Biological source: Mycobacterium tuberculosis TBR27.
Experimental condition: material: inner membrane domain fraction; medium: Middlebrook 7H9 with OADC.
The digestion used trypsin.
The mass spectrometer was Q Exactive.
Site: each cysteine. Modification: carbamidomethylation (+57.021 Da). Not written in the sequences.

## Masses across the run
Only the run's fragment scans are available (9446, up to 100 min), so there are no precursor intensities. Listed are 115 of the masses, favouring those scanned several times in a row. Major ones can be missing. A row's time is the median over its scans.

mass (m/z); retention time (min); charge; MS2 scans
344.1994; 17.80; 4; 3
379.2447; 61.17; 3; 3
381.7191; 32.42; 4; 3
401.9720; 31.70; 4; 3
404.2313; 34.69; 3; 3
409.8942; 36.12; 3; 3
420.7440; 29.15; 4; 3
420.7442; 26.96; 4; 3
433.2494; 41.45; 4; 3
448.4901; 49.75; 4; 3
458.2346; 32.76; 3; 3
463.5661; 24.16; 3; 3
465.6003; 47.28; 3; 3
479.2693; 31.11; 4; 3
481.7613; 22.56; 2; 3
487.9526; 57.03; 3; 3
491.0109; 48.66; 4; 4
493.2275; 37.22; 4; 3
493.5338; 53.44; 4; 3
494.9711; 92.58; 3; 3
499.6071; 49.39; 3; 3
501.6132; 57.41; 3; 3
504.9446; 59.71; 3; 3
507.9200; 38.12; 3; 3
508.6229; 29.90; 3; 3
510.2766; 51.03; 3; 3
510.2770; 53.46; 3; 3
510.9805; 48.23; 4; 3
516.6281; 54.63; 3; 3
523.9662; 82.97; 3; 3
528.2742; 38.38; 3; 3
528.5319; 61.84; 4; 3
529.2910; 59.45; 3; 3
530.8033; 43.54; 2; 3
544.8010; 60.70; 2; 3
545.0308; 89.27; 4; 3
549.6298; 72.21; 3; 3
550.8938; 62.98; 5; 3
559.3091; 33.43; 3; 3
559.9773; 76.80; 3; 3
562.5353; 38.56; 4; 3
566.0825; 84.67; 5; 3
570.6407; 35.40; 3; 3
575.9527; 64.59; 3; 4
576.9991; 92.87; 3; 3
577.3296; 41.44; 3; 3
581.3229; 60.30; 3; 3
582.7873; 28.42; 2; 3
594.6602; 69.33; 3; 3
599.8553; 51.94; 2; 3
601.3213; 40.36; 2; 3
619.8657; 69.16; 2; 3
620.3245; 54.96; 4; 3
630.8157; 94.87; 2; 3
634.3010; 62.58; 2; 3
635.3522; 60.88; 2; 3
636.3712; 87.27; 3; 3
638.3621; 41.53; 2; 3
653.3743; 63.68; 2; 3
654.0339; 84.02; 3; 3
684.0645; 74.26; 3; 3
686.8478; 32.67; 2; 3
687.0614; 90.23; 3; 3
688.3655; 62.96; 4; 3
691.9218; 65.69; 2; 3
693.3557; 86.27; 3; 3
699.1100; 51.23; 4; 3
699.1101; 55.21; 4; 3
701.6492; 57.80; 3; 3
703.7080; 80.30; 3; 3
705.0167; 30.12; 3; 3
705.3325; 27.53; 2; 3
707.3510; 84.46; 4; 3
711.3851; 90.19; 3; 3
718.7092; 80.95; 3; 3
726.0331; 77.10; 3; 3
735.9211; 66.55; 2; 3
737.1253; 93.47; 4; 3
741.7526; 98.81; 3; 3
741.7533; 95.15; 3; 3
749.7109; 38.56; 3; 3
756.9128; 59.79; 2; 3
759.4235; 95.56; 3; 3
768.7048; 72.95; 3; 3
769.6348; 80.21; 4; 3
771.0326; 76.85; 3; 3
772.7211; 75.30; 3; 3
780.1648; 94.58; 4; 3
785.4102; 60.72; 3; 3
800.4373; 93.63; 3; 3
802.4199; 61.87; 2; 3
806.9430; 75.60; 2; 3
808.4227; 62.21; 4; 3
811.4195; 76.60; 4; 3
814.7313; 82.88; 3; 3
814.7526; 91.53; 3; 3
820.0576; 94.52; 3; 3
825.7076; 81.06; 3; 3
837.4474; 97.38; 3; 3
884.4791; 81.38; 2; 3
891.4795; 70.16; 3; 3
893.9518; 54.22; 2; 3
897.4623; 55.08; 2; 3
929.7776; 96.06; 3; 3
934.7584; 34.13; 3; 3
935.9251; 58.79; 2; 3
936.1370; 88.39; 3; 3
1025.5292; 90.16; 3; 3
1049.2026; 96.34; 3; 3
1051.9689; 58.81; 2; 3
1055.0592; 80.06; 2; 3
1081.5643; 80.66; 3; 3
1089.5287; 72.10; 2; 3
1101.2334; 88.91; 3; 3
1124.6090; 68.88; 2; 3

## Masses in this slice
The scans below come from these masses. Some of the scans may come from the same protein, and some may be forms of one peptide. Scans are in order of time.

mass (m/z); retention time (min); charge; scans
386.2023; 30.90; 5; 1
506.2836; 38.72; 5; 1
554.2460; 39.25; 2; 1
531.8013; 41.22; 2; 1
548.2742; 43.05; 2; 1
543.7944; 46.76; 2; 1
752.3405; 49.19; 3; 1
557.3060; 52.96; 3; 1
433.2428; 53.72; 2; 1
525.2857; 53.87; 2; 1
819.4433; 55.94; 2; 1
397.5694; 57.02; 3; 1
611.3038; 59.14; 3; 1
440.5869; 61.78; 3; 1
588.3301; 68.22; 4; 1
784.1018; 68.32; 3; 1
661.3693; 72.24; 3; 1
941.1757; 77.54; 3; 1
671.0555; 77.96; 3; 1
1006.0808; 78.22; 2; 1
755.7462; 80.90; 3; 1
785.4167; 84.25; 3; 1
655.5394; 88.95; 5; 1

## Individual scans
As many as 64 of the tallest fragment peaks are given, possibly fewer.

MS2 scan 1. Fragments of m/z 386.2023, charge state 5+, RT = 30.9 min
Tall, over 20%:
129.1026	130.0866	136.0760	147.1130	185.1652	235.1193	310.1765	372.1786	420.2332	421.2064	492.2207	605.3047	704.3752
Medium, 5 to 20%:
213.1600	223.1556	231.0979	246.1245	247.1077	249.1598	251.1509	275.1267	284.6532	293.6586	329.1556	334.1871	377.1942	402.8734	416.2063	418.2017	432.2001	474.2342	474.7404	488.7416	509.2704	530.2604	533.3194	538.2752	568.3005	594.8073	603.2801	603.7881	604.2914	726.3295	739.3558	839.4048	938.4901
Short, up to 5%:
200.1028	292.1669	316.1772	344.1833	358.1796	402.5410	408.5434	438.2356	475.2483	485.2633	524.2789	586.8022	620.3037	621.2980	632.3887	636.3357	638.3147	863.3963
Marked peaks: y1-H2O 129.10, y1-NH3 130.09, imm. Y 136.08, y1 147.11, a2 185.17, int. AQ 200.10, b2 213.16, int. HI-CO 223.16, int. TE 231.10, int. PH 235.12, int. HI 251.15, int. HH 275.13, y2-H2O 292.17, y2 310.18, int. GRD 329.16, int. ITE 344.18, int. PHH 372.18, int. YGR 377.19, y10+++ 408.54, y3-NH3 421.21, y3 438.24, int. PHHI 485.26, int. YGRD 492.22, y4 509.27, b9++ 538.28, y5-H2O 620.30, y5-H2O 13C 621.30, b11-H2O++ 636.34, y5 638.31, b6 704.38, y6 739.36, b8 938.49
Likeliest peptide: VLYGRDPHHITEAQYK - 99%

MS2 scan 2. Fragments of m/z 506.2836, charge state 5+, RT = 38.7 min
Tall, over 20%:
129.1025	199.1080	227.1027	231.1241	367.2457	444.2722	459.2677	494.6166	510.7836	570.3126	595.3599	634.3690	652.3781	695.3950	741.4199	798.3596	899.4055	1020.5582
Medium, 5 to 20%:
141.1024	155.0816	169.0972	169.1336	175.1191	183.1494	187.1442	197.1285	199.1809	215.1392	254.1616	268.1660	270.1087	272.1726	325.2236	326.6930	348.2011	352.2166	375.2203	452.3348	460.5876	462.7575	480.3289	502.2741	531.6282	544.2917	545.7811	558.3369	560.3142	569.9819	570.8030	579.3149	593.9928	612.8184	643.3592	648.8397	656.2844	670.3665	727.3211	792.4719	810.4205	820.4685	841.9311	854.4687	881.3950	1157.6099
Marked peaks: int. PA-CO 141.10, int. GP 155.08, int. PA 169.10, int. PV-CO 169.13, y1 175.12, int. PV 197.13, int. PE-CO 199.11, int. PE 227.10, b2 254.16, int. DGP 270.11, int. PVK 325.22, b6++ 326.69, y6++ 348.20, b3 367.25, b7++ 375.22, a4 452.33, y4 459.27, b4 480.33, y13+++ 494.62, y9-NH3++ 502.27, y9++ 510.78, y5 558.34, y15+++ 569.98, y10-H2O++ 570.31, y10-NH3++ 570.80, y10++ 579.31, b5 595.36, b6-H2O 634.37, y11++ 643.36, b6 652.38, y6 695.40, y13++ 741.42, a8 792.47, y7 810.42, b8 820.47, y15++ 854.47, y9 1020.56, y10 1157.61
Likeliest peptide: RPLIDGPAPEPVKHPIDHVGVQR - 99%

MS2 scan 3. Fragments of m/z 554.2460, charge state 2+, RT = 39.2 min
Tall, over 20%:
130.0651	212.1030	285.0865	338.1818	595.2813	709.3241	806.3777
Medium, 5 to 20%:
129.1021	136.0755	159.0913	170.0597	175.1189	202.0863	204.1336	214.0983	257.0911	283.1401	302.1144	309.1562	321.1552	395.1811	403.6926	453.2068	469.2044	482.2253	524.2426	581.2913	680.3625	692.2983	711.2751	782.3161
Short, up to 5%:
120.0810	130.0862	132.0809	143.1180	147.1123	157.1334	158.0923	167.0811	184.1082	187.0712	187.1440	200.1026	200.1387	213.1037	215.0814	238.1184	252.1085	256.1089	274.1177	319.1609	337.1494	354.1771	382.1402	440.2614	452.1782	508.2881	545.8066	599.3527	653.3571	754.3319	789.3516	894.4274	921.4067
Marked peaks: imm. Y 136.08, y1-NH3 158.09, imm. W 159.09, y1 175.12, int. PN-CO 184.11, int. AD 187.07, int. PN 212.10, int. PN 13C 213.10, a2 274.12, int. PNA 283.14, b2 302.11, y2-NH3 321.16, y2 338.18, int. PNAA 354.18, y7-NH3++ 395.18, y7++ 403.69, y3 453.21, int. PNAAD 469.20, y4 524.24, y5 595.28, y6-NH3 692.30, y6 709.32, y7-NH3 789.35, y7 806.38, y8 921.41
Likeliest peptide: WDPNAADYR - 99%

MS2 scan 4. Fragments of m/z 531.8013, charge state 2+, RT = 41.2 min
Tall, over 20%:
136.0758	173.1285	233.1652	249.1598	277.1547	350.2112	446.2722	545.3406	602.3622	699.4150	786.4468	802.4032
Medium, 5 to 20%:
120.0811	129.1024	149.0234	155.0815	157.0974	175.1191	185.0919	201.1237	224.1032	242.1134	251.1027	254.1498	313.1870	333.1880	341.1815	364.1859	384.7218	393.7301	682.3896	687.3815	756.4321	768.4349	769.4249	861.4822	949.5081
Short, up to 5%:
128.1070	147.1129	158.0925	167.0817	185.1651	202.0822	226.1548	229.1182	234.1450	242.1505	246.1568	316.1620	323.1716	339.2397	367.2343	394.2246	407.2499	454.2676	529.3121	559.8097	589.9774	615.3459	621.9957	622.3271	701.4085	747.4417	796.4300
Marked peaks: int. GV-CO 129.10, imm. Y 136.08, int. PG 155.08, int. GV 157.10, y1-NH3 158.09, int. SP-H2O 167.08, int. IS-CO 173.13, y1 175.12, int. SP 185.09, int. IS 201.12, int. SPG-H2O 224.10, int. SPG 242.11, y2 246.16, a2 249.16, int. YS 251.10, int. PGV 254.15, b2 277.15, y3-NH3 316.16, y3 333.19, int. SPGV 341.18, y7++ 350.21, b3 364.19, int. PGVI 367.23, y8-H2O++ 384.72, y8++ 393.73, y8++ 13C 394.22, y4 446.27, int. PGVIS 454.27, y5 545.34, y6 602.36, y7-NH3 682.39, y7 699.42, y8-H2O 768.43, y8-NH3 769.42, y8 786.45, y9 949.51
Likeliest peptide: LYSPGVISAR - 99%

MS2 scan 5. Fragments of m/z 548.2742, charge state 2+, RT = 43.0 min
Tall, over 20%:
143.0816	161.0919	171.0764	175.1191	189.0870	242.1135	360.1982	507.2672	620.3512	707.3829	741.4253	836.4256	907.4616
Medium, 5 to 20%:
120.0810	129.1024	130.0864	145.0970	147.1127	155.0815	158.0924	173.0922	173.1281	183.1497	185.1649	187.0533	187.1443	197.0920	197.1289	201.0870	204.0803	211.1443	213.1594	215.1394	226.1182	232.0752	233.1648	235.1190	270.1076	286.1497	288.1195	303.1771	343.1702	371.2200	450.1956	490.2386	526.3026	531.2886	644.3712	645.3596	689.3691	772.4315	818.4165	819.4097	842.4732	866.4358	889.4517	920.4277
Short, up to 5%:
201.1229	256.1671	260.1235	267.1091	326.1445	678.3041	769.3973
Marked peaks: imm. F 120.08, int. TA-CO 145.10, int. TA-H2O 155.08, y1-NH3 158.09, a2 161.09, b2-H2O 171.08, int. TA 173.09, int. SL-CO 173.13, y1 175.12, b2 189.09, int. AE 201.09, int. SL 201.12, b3-H2O 242.11, b3 260.12, int. AES-H2O 270.11, y2-NH3 286.15, int. AES 288.12, y2 303.18, y3-NH3 343.17, y3 360.20, y4-NH3 490.24, y4 507.27, y5 620.35, y6-H2O 689.37, y6 707.38, y7-H2O 818.42, y7-H2O 13C 819.41, y7 836.43, y8-H2O 889.45, y8 907.46
Likeliest peptide: STAESLFGQR - 99%

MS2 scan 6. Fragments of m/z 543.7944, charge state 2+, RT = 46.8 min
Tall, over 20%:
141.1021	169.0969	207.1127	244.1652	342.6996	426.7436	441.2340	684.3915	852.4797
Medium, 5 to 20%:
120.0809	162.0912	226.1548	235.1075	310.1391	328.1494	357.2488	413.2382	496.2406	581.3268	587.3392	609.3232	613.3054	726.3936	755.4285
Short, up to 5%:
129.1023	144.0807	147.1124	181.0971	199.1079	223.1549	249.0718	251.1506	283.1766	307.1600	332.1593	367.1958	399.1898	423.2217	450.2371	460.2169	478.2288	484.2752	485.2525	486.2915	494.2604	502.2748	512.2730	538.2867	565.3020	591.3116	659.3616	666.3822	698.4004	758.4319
Marked peaks: imm. F 120.08, y1-H2O 129.10, int. PA-CO 141.10, y1 147.11, int. PA 169.10, int. PT-H2O 181.10, int. PT 199.11, a2 207.11, y2-H2O 226.15, b2 235.11, y2 244.17, int. PTE-H2O 310.14, int. PTE 328.15, b3 332.16, y6++ 342.70, y3 357.25, int. PAPT 367.20, int. APTE 399.19, y8++ 426.74, int. PTEL 441.23, y4 486.29, int. PAPTE 496.24, int. PTELP 538.29, y5 587.34, int. PAPTEL 609.32, y6-H2O 666.38, y6 684.39, y7 755.43, y8 852.48
Likeliest peptide: SFPAPTELPK - 99%

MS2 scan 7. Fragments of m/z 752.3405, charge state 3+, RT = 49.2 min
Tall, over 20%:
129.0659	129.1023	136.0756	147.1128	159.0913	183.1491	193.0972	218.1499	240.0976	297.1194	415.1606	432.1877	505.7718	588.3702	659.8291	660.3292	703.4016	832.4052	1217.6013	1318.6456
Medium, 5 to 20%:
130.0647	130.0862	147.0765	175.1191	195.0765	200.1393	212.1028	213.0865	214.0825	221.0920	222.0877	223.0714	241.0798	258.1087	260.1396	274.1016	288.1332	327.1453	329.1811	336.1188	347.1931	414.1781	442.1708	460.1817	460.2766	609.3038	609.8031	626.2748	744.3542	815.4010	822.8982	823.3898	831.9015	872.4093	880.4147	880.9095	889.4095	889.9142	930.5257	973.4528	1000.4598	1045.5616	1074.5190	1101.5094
Marked peaks: y1-H2O 129.10, y1-NH3 130.09, imm. Y 136.08, y1 147.11, imm. W 159.09, int. GY-CO 193.10, y2-H2O 200.14, y2 218.15, int. GY 221.09, b2-H2O 240.10, b2-NH3 241.08, b2 258.11, int. TW-CO 260.14, int. DGT 274.10, int. TW 288.13, b3-H2O 297.12, y3-H2O 329.18, int. GYD 336.12, y3 347.19, b4-H2O 460.18, y4 460.28, y5 588.37, y11++ 609.30, y11++ 13C 609.80, y12++ 659.83, y12++ 13C 660.33, y6 703.40, y13-NH3++ 744.35, y15-H2O++ 822.90, y15-NH3++ 823.39, y15++ 831.90, y15++ 13C 832.41, y16-H2O++ 880.41, y16-NH3++ 880.91, y16++ 889.41, y16++ 13C 889.91, y8 930.53, y9 1045.56, y11 1217.60, y12 1318.65
Likeliest peptide: EQGYDGTWTGDDNIDKLEAK - 99%

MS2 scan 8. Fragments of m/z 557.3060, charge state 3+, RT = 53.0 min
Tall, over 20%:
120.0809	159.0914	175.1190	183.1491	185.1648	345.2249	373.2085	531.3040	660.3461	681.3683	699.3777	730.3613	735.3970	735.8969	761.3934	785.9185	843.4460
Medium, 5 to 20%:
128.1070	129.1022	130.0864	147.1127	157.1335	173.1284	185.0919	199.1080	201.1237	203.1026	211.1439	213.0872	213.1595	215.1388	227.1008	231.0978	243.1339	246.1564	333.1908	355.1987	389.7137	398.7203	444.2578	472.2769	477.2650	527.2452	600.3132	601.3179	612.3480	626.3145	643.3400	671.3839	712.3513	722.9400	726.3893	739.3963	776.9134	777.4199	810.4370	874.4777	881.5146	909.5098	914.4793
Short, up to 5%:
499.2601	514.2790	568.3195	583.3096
Marked peaks: imm. W 159.09, a2 173.13, y1 175.12, int. PL-CO 183.15, int. SP 185.09, b2 201.12, int. TE-CO 203.10, int. PL 211.14, int. TE-H2O 213.09, int. LT 215.14, int. TE 231.10, y2 246.16, y3 345.22, b8-H2O++ 389.71, b8++ 398.72, b4 444.26, y8-H2O++ 477.27, y4-NH3 514.28, y4 531.30, b6 612.35, y5 660.35, a7 671.38, b7-H2O 681.37, b7 699.38, y13-H2O++ 726.39, y13++ 735.40, y13++ 13C 735.90, b14-H2O++ 739.40, y6 761.39, y14-H2O++ 776.91, y14-H2O++ 13C 777.42, y14++ 785.92, y7 874.48, a9 881.51, b9 909.51
Likeliest peptide: VTSRPASPLTEWVAR - 99%

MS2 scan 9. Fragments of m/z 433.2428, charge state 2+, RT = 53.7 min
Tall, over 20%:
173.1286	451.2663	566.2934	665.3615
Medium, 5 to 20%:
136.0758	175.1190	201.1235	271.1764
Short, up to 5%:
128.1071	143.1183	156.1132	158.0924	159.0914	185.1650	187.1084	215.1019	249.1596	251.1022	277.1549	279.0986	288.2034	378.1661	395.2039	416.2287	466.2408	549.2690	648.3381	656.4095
Marked peaks: imm. Y 136.08, y1-NH3 158.09, a2 173.13, y1 175.12, int. VD-CO 187.11, b2 201.12, int. VD 215.10, int. YL-CO 249.16, int. DY-CO 251.10, y2-NH3 271.18, int. YL 277.15, int. DY 279.10, y2 288.20, int. VDY 378.17, y3 451.27, y4-NH3 549.27, y4 566.29, y5-NH3 648.34, y5 665.36
Likeliest peptide: SIVDYLR - 99%

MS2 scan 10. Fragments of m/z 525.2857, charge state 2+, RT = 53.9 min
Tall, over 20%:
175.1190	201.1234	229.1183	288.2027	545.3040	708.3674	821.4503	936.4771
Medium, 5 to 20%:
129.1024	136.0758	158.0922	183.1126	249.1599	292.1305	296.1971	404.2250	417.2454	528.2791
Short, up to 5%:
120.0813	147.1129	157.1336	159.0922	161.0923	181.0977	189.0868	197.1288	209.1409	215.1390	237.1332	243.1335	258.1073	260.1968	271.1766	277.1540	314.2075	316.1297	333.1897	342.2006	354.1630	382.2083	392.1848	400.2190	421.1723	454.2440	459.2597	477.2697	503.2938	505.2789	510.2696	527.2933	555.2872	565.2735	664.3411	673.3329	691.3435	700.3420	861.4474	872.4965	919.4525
Marked peaks: imm. Y 136.08, y1-NH3 158.09, y1-NH3 13C 159.09, y1 175.12, a2 201.12, int. EL-CO 215.14, b2 229.12, int. EL 243.13, int. IY-CO 249.16, int. QE 258.11, y2-NH3 271.18, int. IY 277.15, y2 288.20, int. YQ 292.13, a3 314.21, b3 342.20, int. DIY 392.18, y3-NH3 400.22, y3 417.25, int. YQE 421.17, y4-H2O 527.29, y4-NH3 528.28, y4 545.30, y5-NH3 691.34, y5 708.37, y6 821.45, y7-NH3 919.45, y7 936.48
Likeliest peptide: LDIYQELR - 99%

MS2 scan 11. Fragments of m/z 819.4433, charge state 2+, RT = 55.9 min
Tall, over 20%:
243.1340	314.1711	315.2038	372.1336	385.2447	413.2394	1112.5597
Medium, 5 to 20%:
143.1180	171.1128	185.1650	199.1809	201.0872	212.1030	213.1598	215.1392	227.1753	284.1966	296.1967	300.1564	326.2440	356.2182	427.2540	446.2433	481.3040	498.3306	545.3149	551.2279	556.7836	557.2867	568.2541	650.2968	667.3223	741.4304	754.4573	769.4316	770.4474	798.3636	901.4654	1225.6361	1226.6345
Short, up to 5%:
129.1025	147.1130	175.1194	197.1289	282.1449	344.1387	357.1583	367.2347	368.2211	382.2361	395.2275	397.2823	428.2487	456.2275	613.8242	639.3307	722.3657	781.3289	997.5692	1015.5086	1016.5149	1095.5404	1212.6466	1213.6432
Marked peaks: y1-H2O 129.10, int. AV-CO 143.12, y1 147.11, int. AV 171.11, int. VI-CO 185.17, int. PV 197.13, int. EA 201.09, int. PN 212.10, int. VI 213.16, a2 215.14, b2 243.13, int. EAV-H2O 282.14, int. AVI 284.20, int. PVV 296.20, int. EAV 300.16, b3 314.17, y3 315.20, int. CPV 357.16, int. PNC 372.13, a4 385.24, b4-H2O 395.23, b4 413.24, y4 446.24, int. CPVV 456.23, y5 545.31, y10++ 556.78, y10++ 13C 557.29, int. PNCPV 568.25, int. PNCPVV 667.32, y7 741.43, y8 901.47, y9 1015.51, y9 13C 1016.51, y10-NH3 1095.54, y10 1112.56, y11 1225.64, y11 13C 1226.63
Likeliest peptide: LEAVIPNCPVVMPAK - 99%

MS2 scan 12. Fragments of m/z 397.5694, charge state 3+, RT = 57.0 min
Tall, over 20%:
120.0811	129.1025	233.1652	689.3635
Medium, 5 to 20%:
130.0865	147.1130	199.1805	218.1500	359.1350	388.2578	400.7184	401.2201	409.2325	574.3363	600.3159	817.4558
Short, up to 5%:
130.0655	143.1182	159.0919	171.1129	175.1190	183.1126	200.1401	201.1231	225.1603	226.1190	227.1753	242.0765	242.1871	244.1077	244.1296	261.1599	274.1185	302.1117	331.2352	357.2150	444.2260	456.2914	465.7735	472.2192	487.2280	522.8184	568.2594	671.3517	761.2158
Marked peaks: imm. F 120.08, y1-H2O 129.10, y1-NH3 130.09, int. GI-CO 143.12, y1 147.11, imm. W 159.09, int. GI 171.11, int. LI-CO 199.18, y2-H2O 200.14, y2-NH3 201.12, y2 218.15, int. LI 227.18, a2 233.17, int. IK 242.19, int. WG 244.11, int. KD 244.13, b2 261.16, int. DW-CO 274.12, int. DW 302.11, y3 331.24, int. IKD 357.22, int. DWG 359.14, y4 388.26, y7-NH3++ 400.72, y7++ 409.23, y8++ 465.77, int. DWGI 472.22, int. KDWG 487.23, y5 574.34, y6-H2O 671.35, y6 689.36, y7 817.46
Likeliest peptide: FLIKDWGIAK - 99%

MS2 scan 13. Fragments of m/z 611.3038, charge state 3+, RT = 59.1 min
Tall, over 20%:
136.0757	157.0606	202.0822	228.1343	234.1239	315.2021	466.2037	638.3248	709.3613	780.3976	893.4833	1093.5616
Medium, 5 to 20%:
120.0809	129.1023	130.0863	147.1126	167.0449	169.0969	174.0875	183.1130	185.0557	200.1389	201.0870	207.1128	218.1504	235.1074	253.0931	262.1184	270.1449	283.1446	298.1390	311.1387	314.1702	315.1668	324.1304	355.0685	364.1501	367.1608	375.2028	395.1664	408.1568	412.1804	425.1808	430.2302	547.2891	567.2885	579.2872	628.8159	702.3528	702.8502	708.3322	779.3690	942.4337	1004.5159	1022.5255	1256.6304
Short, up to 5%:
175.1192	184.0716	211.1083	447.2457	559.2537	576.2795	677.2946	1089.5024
Marked peaks: imm. F 120.08, y1-H2O 129.10, y1-NH3 130.09, imm. Y 136.08, y1 147.11, int. PA 169.10, a2 174.09, b2-H2O 184.07, b2-NH3 185.06, y2-H2O 200.14, int. AE 201.09, b2 202.08, int. YA-CO 207.11, y2 218.15, int. NL 228.13, int. NF-CO 234.12, int. YA 235.11, int. HD 253.09, int. NF 262.12, int. FY-CO 283.14, b3-NH3 298.14, int. FY 311.14, int. AEL 314.17, b3 315.17, y3 315.20, int. AHD 324.13, int. YAE 364.15, int. LNF 375.20, int. AAHD 395.17, b4-NH3 412.18, int. NFY 425.18, y4 430.23, y9++ 447.25, y11++ 547.29, b5-NH3 559.25, y5 567.29, b5 576.28, y12++ 628.82, y6 638.32, y13++ 702.35, y13++ 13C 702.85, y7 709.36, y8 780.40, y9 893.48, y10-H2O 1004.52, y10 1022.53, y11 1093.56, y12 1256.63
Likeliest peptide: SNLNFYAELAAAHDPAK - 99%

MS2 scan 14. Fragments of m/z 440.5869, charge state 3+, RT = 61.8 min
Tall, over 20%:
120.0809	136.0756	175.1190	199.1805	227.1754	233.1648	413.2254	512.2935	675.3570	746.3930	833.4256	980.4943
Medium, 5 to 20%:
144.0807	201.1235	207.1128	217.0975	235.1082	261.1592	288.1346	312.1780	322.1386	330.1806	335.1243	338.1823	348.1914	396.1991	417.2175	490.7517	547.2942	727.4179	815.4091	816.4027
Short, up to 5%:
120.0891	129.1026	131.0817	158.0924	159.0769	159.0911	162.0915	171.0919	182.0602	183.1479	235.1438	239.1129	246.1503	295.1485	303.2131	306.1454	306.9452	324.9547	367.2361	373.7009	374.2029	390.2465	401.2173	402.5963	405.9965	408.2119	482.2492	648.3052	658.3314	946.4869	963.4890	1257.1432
Marked peaks: imm. F 120.08, int. SA-CO 131.08, imm. Y 136.08, y1-NH3 158.09, int. SA 159.08, y1 175.12, a2 199.18, int. VT 201.12, int. FS-CO 207.11, int. FS-H2O 217.10, b2 227.18, int. IF-CO 233.16, int. FS 235.11, int. TH 239.11, int. IF 261.16, int. FSA-H2O 288.13, y2-NH3 295.15, int. FSA 306.15, y2 312.18, int. SAY 322.14, int. IFS-H2O 330.18, y5++ 338.18, int. IFS 348.19, y6++ 373.70, y3-NH3 396.20, y7-H2O++ 408.21, y3 413.23, y7++ 417.22, y8++ 490.75, y4 512.29, y9++ 547.29, y5-NH3 658.33, y5 675.36, y6 746.39, y7-H2O 815.41, y7-NH3 816.40, y7 833.43, y8 980.49
Likeliest peptide: LLIFSAYVTHR - 99%

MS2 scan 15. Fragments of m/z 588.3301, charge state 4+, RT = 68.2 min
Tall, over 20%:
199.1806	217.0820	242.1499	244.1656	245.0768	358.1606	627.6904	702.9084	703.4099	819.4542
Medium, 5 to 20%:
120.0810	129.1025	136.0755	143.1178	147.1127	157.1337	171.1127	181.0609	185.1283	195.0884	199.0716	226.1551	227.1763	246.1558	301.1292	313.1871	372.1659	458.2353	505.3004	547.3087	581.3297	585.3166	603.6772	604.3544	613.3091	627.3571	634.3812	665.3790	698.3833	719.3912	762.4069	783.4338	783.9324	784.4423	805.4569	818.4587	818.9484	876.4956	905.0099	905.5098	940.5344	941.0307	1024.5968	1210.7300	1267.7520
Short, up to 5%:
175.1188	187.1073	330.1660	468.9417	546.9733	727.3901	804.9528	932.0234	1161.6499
Marked peaks: y1-H2O 129.10, imm. Y 136.08, int. GL-CO 143.12, y1 147.11, int. IA-CO 157.13, int. GL 171.11, int. IA 185.13, int. HG 195.09, int. LI-CO 199.18, a2 217.08, y2-H2O 226.16, int. LI 227.18, int. IAG 242.15, y2 244.17, b2 245.08, int. YH 301.13, int. AGLA 313.19, a3 330.17, b3 358.16, int. AYH 372.17, y12+++ 468.94, y14+++ 546.97, y14+++ 13C 547.31, y16+++ 603.68, y17+++ 627.36, y17+++ 13C 627.69, y11++ 634.38, y12++ 702.91, y12++ 13C 703.41, y13++ 784.44, y15++ 876.50, y16++ 905.01, y16++ 13C 905.51, y17-NH3++ 932.02, y17++ 940.53, y17++ 13C 941.03, y10 1210.73, y11 1267.75
Likeliest peptide: DELIAGLAYHGPLNYRPLLPK - 99%

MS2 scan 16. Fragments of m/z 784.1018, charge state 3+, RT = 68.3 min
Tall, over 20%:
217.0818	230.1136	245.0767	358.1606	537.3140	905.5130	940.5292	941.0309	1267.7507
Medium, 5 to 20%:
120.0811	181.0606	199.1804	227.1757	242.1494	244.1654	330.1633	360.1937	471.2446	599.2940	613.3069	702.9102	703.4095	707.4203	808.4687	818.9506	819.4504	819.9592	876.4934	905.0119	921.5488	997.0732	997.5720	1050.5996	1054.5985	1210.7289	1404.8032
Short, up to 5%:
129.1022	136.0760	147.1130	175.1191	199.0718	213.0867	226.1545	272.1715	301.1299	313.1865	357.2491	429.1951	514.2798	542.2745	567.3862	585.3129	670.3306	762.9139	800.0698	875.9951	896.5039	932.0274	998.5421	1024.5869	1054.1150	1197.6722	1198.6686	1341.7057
Same neutral mass as scan 15, in a different charge state and at about the same time. The peaks in common include scan 15's y1, y2, y10, y11, y12++, y15++, y16++ and y17++.
Marked peaks: y1-H2O 129.10, imm. Y 136.08, y1 147.11, int. LI-CO 199.18, a2 217.08, y2-H2O 226.15, int. LI 227.18, int. IAG 242.15, y2 244.17, b2 245.08, int. YH 301.13, int. AGLA 313.19, a3 330.16, y3 357.25, b3 358.16, b4 471.24, y5 567.39, y12++ 702.91, y12++ 13C 703.41, y14++ 819.96, y15++ 876.49, y16-NH3++ 896.50, y16++ 905.01, y16++ 13C 905.51, y17++ 940.53, y17++ 13C 941.03, y18++ 997.07, y18++ 13C 997.57, y10 1210.73, y11 1267.75, y12 1404.80
Likeliest peptide: DELIAGLAYHGPLNYRPLLPK - 99%

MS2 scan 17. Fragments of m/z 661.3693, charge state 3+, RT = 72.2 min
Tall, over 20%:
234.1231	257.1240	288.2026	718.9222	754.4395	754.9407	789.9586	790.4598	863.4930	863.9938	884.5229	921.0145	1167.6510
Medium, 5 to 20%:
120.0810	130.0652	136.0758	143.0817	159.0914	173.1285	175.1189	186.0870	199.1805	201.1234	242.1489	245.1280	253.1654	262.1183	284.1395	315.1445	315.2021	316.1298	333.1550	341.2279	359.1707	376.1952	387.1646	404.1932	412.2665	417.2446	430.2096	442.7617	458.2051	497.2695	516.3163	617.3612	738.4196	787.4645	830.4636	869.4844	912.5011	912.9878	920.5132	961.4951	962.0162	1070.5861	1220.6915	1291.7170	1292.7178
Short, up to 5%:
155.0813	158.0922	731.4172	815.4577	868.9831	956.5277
Marked peaks: imm. F 120.08, b2 143.08, int. PG 155.08, y1-NH3 158.09, imm. W 159.09, int. TV-CO 173.13, y1 175.12, int. AN 186.09, int. TV 201.12, int. NF-CO 234.12, b3 257.12, int. NF 262.12, int. PW 284.14, y2 288.20, int. ANF 333.16, int. ALR 341.23, a4 376.20, b4-NH3 387.16, b4 404.19, int. AALR 412.27, y3 417.24, y8++ 442.76, b5-NH3 458.21, y4 516.32, y5 617.36, y12++ 718.92, y13++ 754.44, y13++ 13C 754.94, y7 787.46, y14++ 789.96, y14++ 13C 790.46, b8 815.46, y15++ 863.49, y15++ 13C 863.99, y8 884.52, b9 912.50, y16++ 920.51, y16++ 13C 921.01, y10 1167.65
Likeliest peptide: AANFAALRPWPGLTVEIR - 99%

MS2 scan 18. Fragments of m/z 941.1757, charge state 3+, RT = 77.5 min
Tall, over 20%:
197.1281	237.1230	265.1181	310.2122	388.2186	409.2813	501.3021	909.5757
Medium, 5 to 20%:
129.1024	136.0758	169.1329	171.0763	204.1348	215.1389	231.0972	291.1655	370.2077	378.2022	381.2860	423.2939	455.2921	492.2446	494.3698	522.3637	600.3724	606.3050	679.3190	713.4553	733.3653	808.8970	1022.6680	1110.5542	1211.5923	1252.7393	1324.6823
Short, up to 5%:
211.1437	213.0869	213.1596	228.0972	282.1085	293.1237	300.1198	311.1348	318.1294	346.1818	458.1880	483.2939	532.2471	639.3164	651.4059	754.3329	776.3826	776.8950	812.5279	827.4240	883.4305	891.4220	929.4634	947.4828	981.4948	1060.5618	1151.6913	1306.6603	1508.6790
Marked peaks: y1-H2O 129.10, imm. Y 136.08, int. PV-CO 169.13, int. PV 197.13, y2 204.13, int. IP 211.14, int. ET-H2O 213.09, int. VL 213.16, int. TL 215.14, int. ET 231.10, a2 237.12, b2 265.12, y3 291.17, int. STE-H2O 300.12, int. IPV 310.21, int. STE 318.13, y4-H2O 370.21, b3 378.20, y4 388.22, int. PVLV 409.28, int. IPVL 423.29, y9++ 455.29, y5-H2O 483.29, b4 492.24, y5 501.30, int. PVLVL 522.36, y6 600.37, b10++ 606.31, b5 639.32, y7 713.46, b13-NH3++ 733.37, b6 754.33, b14-H2O++ 776.38, b14-H2O++ 13C 776.90, y8 812.53, b16-H2O++ 891.42, y9 909.58, b8 981.49, y10 1022.67, b9 1110.55, y11 1151.69, b10 1211.59, y12 1252.74, b11-H2O 1306.66, b11 1324.68
Likeliest peptide: TYLNFDKVETLGTSTEIPVLVLPSGK - 99%

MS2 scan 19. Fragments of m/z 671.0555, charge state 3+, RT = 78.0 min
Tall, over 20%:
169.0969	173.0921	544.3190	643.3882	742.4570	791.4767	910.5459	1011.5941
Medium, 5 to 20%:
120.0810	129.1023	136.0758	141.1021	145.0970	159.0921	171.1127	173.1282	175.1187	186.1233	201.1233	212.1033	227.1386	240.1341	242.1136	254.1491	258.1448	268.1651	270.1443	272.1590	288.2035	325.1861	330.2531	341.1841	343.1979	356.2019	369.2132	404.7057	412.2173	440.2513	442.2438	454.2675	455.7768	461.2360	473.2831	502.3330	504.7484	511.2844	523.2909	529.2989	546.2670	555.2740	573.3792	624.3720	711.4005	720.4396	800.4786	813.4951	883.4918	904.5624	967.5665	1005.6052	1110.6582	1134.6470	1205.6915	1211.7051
Marked peaks: int. PA-CO 141.10, a2 145.10, int. PA 169.10, int. AV 171.11, b2 173.09, int. LS-CO 173.13, y1 175.12, int. LS 201.12, int. VAS-H2O 240.13, b3-H2O 254.15, int. VAS 258.14, int. PAV 268.17, int. TPA 270.14, b3 272.16, y2 288.20, b4-H2O 325.19, b4 343.20, int. VTPA 369.21, b5-H2O 412.22, y9++ 455.78, y4 473.28, b6-H2O 511.28, b6 529.30, y5 544.32, b7-H2O 624.37, y6 643.39, b8-H2O 711.40, y7 742.46, y16++ 791.48, y8 813.50, b10-H2O 883.49, y9 910.55, y10 1011.59, y11 1110.66, y12 1211.71
Likeliest peptide: TAVASVLSATVTPAVVANALR - 99%

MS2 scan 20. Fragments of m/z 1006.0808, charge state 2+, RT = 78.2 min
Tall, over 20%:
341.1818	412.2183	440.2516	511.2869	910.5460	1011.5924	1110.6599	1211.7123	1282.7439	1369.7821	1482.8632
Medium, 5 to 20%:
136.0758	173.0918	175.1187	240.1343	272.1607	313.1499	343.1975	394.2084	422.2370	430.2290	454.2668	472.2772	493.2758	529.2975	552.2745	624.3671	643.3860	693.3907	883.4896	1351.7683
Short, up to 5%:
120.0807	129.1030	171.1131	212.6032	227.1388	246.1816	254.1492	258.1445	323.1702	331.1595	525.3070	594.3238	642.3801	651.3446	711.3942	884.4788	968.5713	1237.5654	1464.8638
The same neutral mass as scan 19, in a different charge state and at about the same time. The peaks in common include scan 19's b4, b6, y1, y6, y9, y10, y11 and y12.
Marked peaks: int. AV 171.11, b2 173.09, y1 175.12, int. VAS-H2O 240.13, b3-H2O 254.15, int. VAS 258.14, b3 272.16, b4 343.20, b5-H2O 412.22, b5 430.23, b6-H2O 511.29, b6 529.30, b7-H2O 624.37, b7 642.38, y6 643.39, b10-H2O 883.49, b10-H2O 13C 884.48, y9 910.55, y10 1011.59, y11 1110.66, y12 1211.71, y13 1282.74, y14-H2O 1351.77, y14 1369.78, y15-H2O 1464.86, y15 1482.86
Likeliest peptide: TAVASVLSATVTPAVVANALR - 99%

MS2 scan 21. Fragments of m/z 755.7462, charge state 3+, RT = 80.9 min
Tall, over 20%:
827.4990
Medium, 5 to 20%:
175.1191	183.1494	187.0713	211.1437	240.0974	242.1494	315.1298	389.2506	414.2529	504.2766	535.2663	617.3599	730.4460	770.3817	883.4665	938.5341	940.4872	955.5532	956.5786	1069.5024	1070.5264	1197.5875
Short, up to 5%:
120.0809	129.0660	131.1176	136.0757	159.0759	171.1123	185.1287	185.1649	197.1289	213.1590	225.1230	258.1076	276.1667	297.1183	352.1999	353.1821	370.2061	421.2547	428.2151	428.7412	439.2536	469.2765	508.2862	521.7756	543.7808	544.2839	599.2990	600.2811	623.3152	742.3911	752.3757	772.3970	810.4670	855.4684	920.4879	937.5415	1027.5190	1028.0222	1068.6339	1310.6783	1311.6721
Marked peaks: imm. F 120.08, int. GE-CO 159.08, int. AV 171.11, y1 175.12, int. PL-CO 183.15, b2 185.13, int. GE 187.07, int. PL 211.14, int. EQ-H2O 240.10, int. QL 242.15, int. EQ 258.11, y2 276.17, int. GEQ-H2O 297.12, int. GEQ 315.13, int. QLQ 370.21, y3 389.25, y7++ 414.25, b4 421.25, int. LGEQ 428.22, int. PLLD 439.25, y8-H2O++ 469.28, y4 504.28, b5 508.29, b10++ 535.27, b11++ 599.30, y5 617.36, b6 623.32, y6 730.45, a7 742.39, b7-H2O 752.38, b7 770.38, y7-NH3 810.47, y7 827.50, a8 855.47, b8 883.47, y8-H2O 937.54, y8-NH3 938.53, b9 940.49, y8 955.55, y9 1068.63, b11 1197.59, b12 1310.68
Likeliest peptide: LAVHSDFLGEQLQPLLDLTR - 99%

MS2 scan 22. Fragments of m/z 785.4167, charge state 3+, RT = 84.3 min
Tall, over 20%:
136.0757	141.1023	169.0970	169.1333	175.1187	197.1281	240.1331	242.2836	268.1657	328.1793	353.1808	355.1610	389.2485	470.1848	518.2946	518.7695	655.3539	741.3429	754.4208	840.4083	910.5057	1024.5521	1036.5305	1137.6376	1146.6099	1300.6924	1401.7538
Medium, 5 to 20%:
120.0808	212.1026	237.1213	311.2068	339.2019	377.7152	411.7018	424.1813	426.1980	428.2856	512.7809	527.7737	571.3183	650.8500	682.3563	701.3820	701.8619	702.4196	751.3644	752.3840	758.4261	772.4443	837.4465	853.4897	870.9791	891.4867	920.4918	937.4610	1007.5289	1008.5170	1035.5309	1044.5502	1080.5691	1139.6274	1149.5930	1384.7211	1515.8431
Marked peaks: imm. Y 136.08, int. PA-CO 141.10, int. PA 169.10, a2 169.13, y1 175.12, b2 197.13, int. PAA 240.13, b3 268.17, a4 311.21, y5++ 328.18, b4 339.20, int. PAAD 355.16, y6++ 377.72, y3 389.25, int. PAADD 470.18, y9++ 512.78, y4 518.29, y11++ 650.85, y5 655.35, y12++ 701.38, b8-H2O 751.36, y21+++ 752.38, y6 754.42, b9 840.41, y7 853.49, y8 910.51, y9-NH3 1007.53, y18++ 1008.52, y9 1024.55, y19-NH3++ 1035.53, b11-H2O 1036.53, y10 1137.64, y11 1300.69, y12-NH3 1384.72, y12 1401.75
Likeliest peptide: VPAADDLSALTYLNGVVHETLR - 99%

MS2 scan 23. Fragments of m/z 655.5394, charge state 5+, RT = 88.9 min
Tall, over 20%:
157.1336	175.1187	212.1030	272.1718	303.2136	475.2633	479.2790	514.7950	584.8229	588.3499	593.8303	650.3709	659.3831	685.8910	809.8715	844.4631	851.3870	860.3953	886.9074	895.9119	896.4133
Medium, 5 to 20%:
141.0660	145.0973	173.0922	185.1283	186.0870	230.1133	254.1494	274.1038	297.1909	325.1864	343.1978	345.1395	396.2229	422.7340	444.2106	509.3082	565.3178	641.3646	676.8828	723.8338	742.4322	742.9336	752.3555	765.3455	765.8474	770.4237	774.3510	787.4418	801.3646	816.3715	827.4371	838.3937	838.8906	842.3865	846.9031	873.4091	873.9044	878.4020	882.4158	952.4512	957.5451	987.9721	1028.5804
Marked peaks: a2 145.10, int. AI-CO 157.13, b2 173.09, y1 175.12, int. AI 185.13, int. GQ 186.09, b3-H2O 212.10, b3 230.11, int. TGD 274.10, y2 303.21, int. ALGT 343.20, b4 345.14, y12+++ 396.22, y8++ 422.73, b5 444.21, y4 475.26, y9++ 479.28, y10++ 514.80, y11++ 565.32, y12-H2O++ 584.82, y5 588.35, y12++ 593.83, y13++ 650.37, y6 659.38, y14-H2O++ 676.88, y14++ 685.89, y15++ 742.43, y15++ 13C 742.93, b14++ 752.36, y7 787.44, b15++ 809.87, y8-NH3 827.44, y8 844.46, b16-H2O++ 851.39, b16++ 860.40, b17-H2O++ 886.91, b17++ 895.91, b17++ 13C 896.41, b18++ 952.45, y9 957.55, b19++ 987.97, y10 1028.58
Likeliest peptide: ATGDVEIEAHHTIEDTAIALGTALGQALGDKR - 99%

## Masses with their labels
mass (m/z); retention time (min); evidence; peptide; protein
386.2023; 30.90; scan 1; VLYGRDPHHITEAQYK; hisB
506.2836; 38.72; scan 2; RPLIDGPAPEPVKHPIDHVGVQR; sir
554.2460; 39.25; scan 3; WDPNAADYR; cyp139
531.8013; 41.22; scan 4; LYSPGVISAR; cyp139
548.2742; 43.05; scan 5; STAESLFGQR; cyp139
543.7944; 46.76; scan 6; SFPAPTELPK; Esterase (A0A0E7ZTC8)
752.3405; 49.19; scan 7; EQGYDGTWTGDDNIDKLEAK; sir
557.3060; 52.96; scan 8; VTSRPASPLTEWVAR; Esterase (A0A0E7ZTC8)
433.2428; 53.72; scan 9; SIVDYLR; Esterase (A0A0E7ZTC8)
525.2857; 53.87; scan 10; LDIYQELR; cyp139
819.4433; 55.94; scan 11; LEAVIPNCPVVMPAK; Esterase (A0A0E7ZTC8)
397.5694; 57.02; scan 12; FLIKDWGIAK; sir
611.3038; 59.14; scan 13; SNLNFYAELAAAHDPAK; Esterase (A0A0E7ZTC8)
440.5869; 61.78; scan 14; LLIFSAYVTHR; cyp139
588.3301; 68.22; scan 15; DELIAGLAYHGPLNYRPLLPK; Esterase (A0A0E7ZTC8)
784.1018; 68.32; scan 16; DELIAGLAYHGPLNYRPLLPK; Esterase (A0A0E7ZTC8)
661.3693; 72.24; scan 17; AANFAALRPWPGLTVEIR; cyp139
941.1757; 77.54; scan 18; TYLNFDKVETLGTSTEIPVLVLPSGK; ctaC
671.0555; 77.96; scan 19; TAVASVLSATVTPAVVANALR; Esterase (A0A0E7ZTC8)
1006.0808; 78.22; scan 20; TAVASVLSATVTPAVVANALR; Esterase (A0A0E7ZTC8)
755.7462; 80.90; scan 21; LAVHSDFLGEQLQPLLDLTR; cyp139
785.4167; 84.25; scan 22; VPAADDLSALTYLNGVVHETLR; cyp139
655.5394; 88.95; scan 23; ATGDVEIEAHHTIEDTAIALGTALGQALGDKR; hisB

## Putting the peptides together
- Scans 1 and 23: 2 peptides of Imidazoleglycerol-phosphate dehydratase (hisB, P9WML9). These scans cover residues 64-95 and 169-184 of its 210 residues.
- Scans 2, 7 and 12: 3 peptides of Sulfite reductase [ferredoxin] (sir, P9WJ03). These scans cover residues 73-92, 293-302 and 314-336 of its 555 residues.
- Scans 3, 4, 5, 10, 14, 17, 21 and 22: 8 peptides of Putative cytochrome P450 139 (cyp139, P9WPM1). These scans cover residues 114-121, 127-156, 272-303, 321-331, 347-355 and 407-424 of its 430 residues.
- Scans 6, 8, 9, 11, 13, 15, 16, 19 and 20: 7 peptides of Esterase (A4S10_00315, A0A0E7ZTC8). These scans cover residues 58-78, 87-128, 249-255, 284-298 and 322-342 of its 403 residues.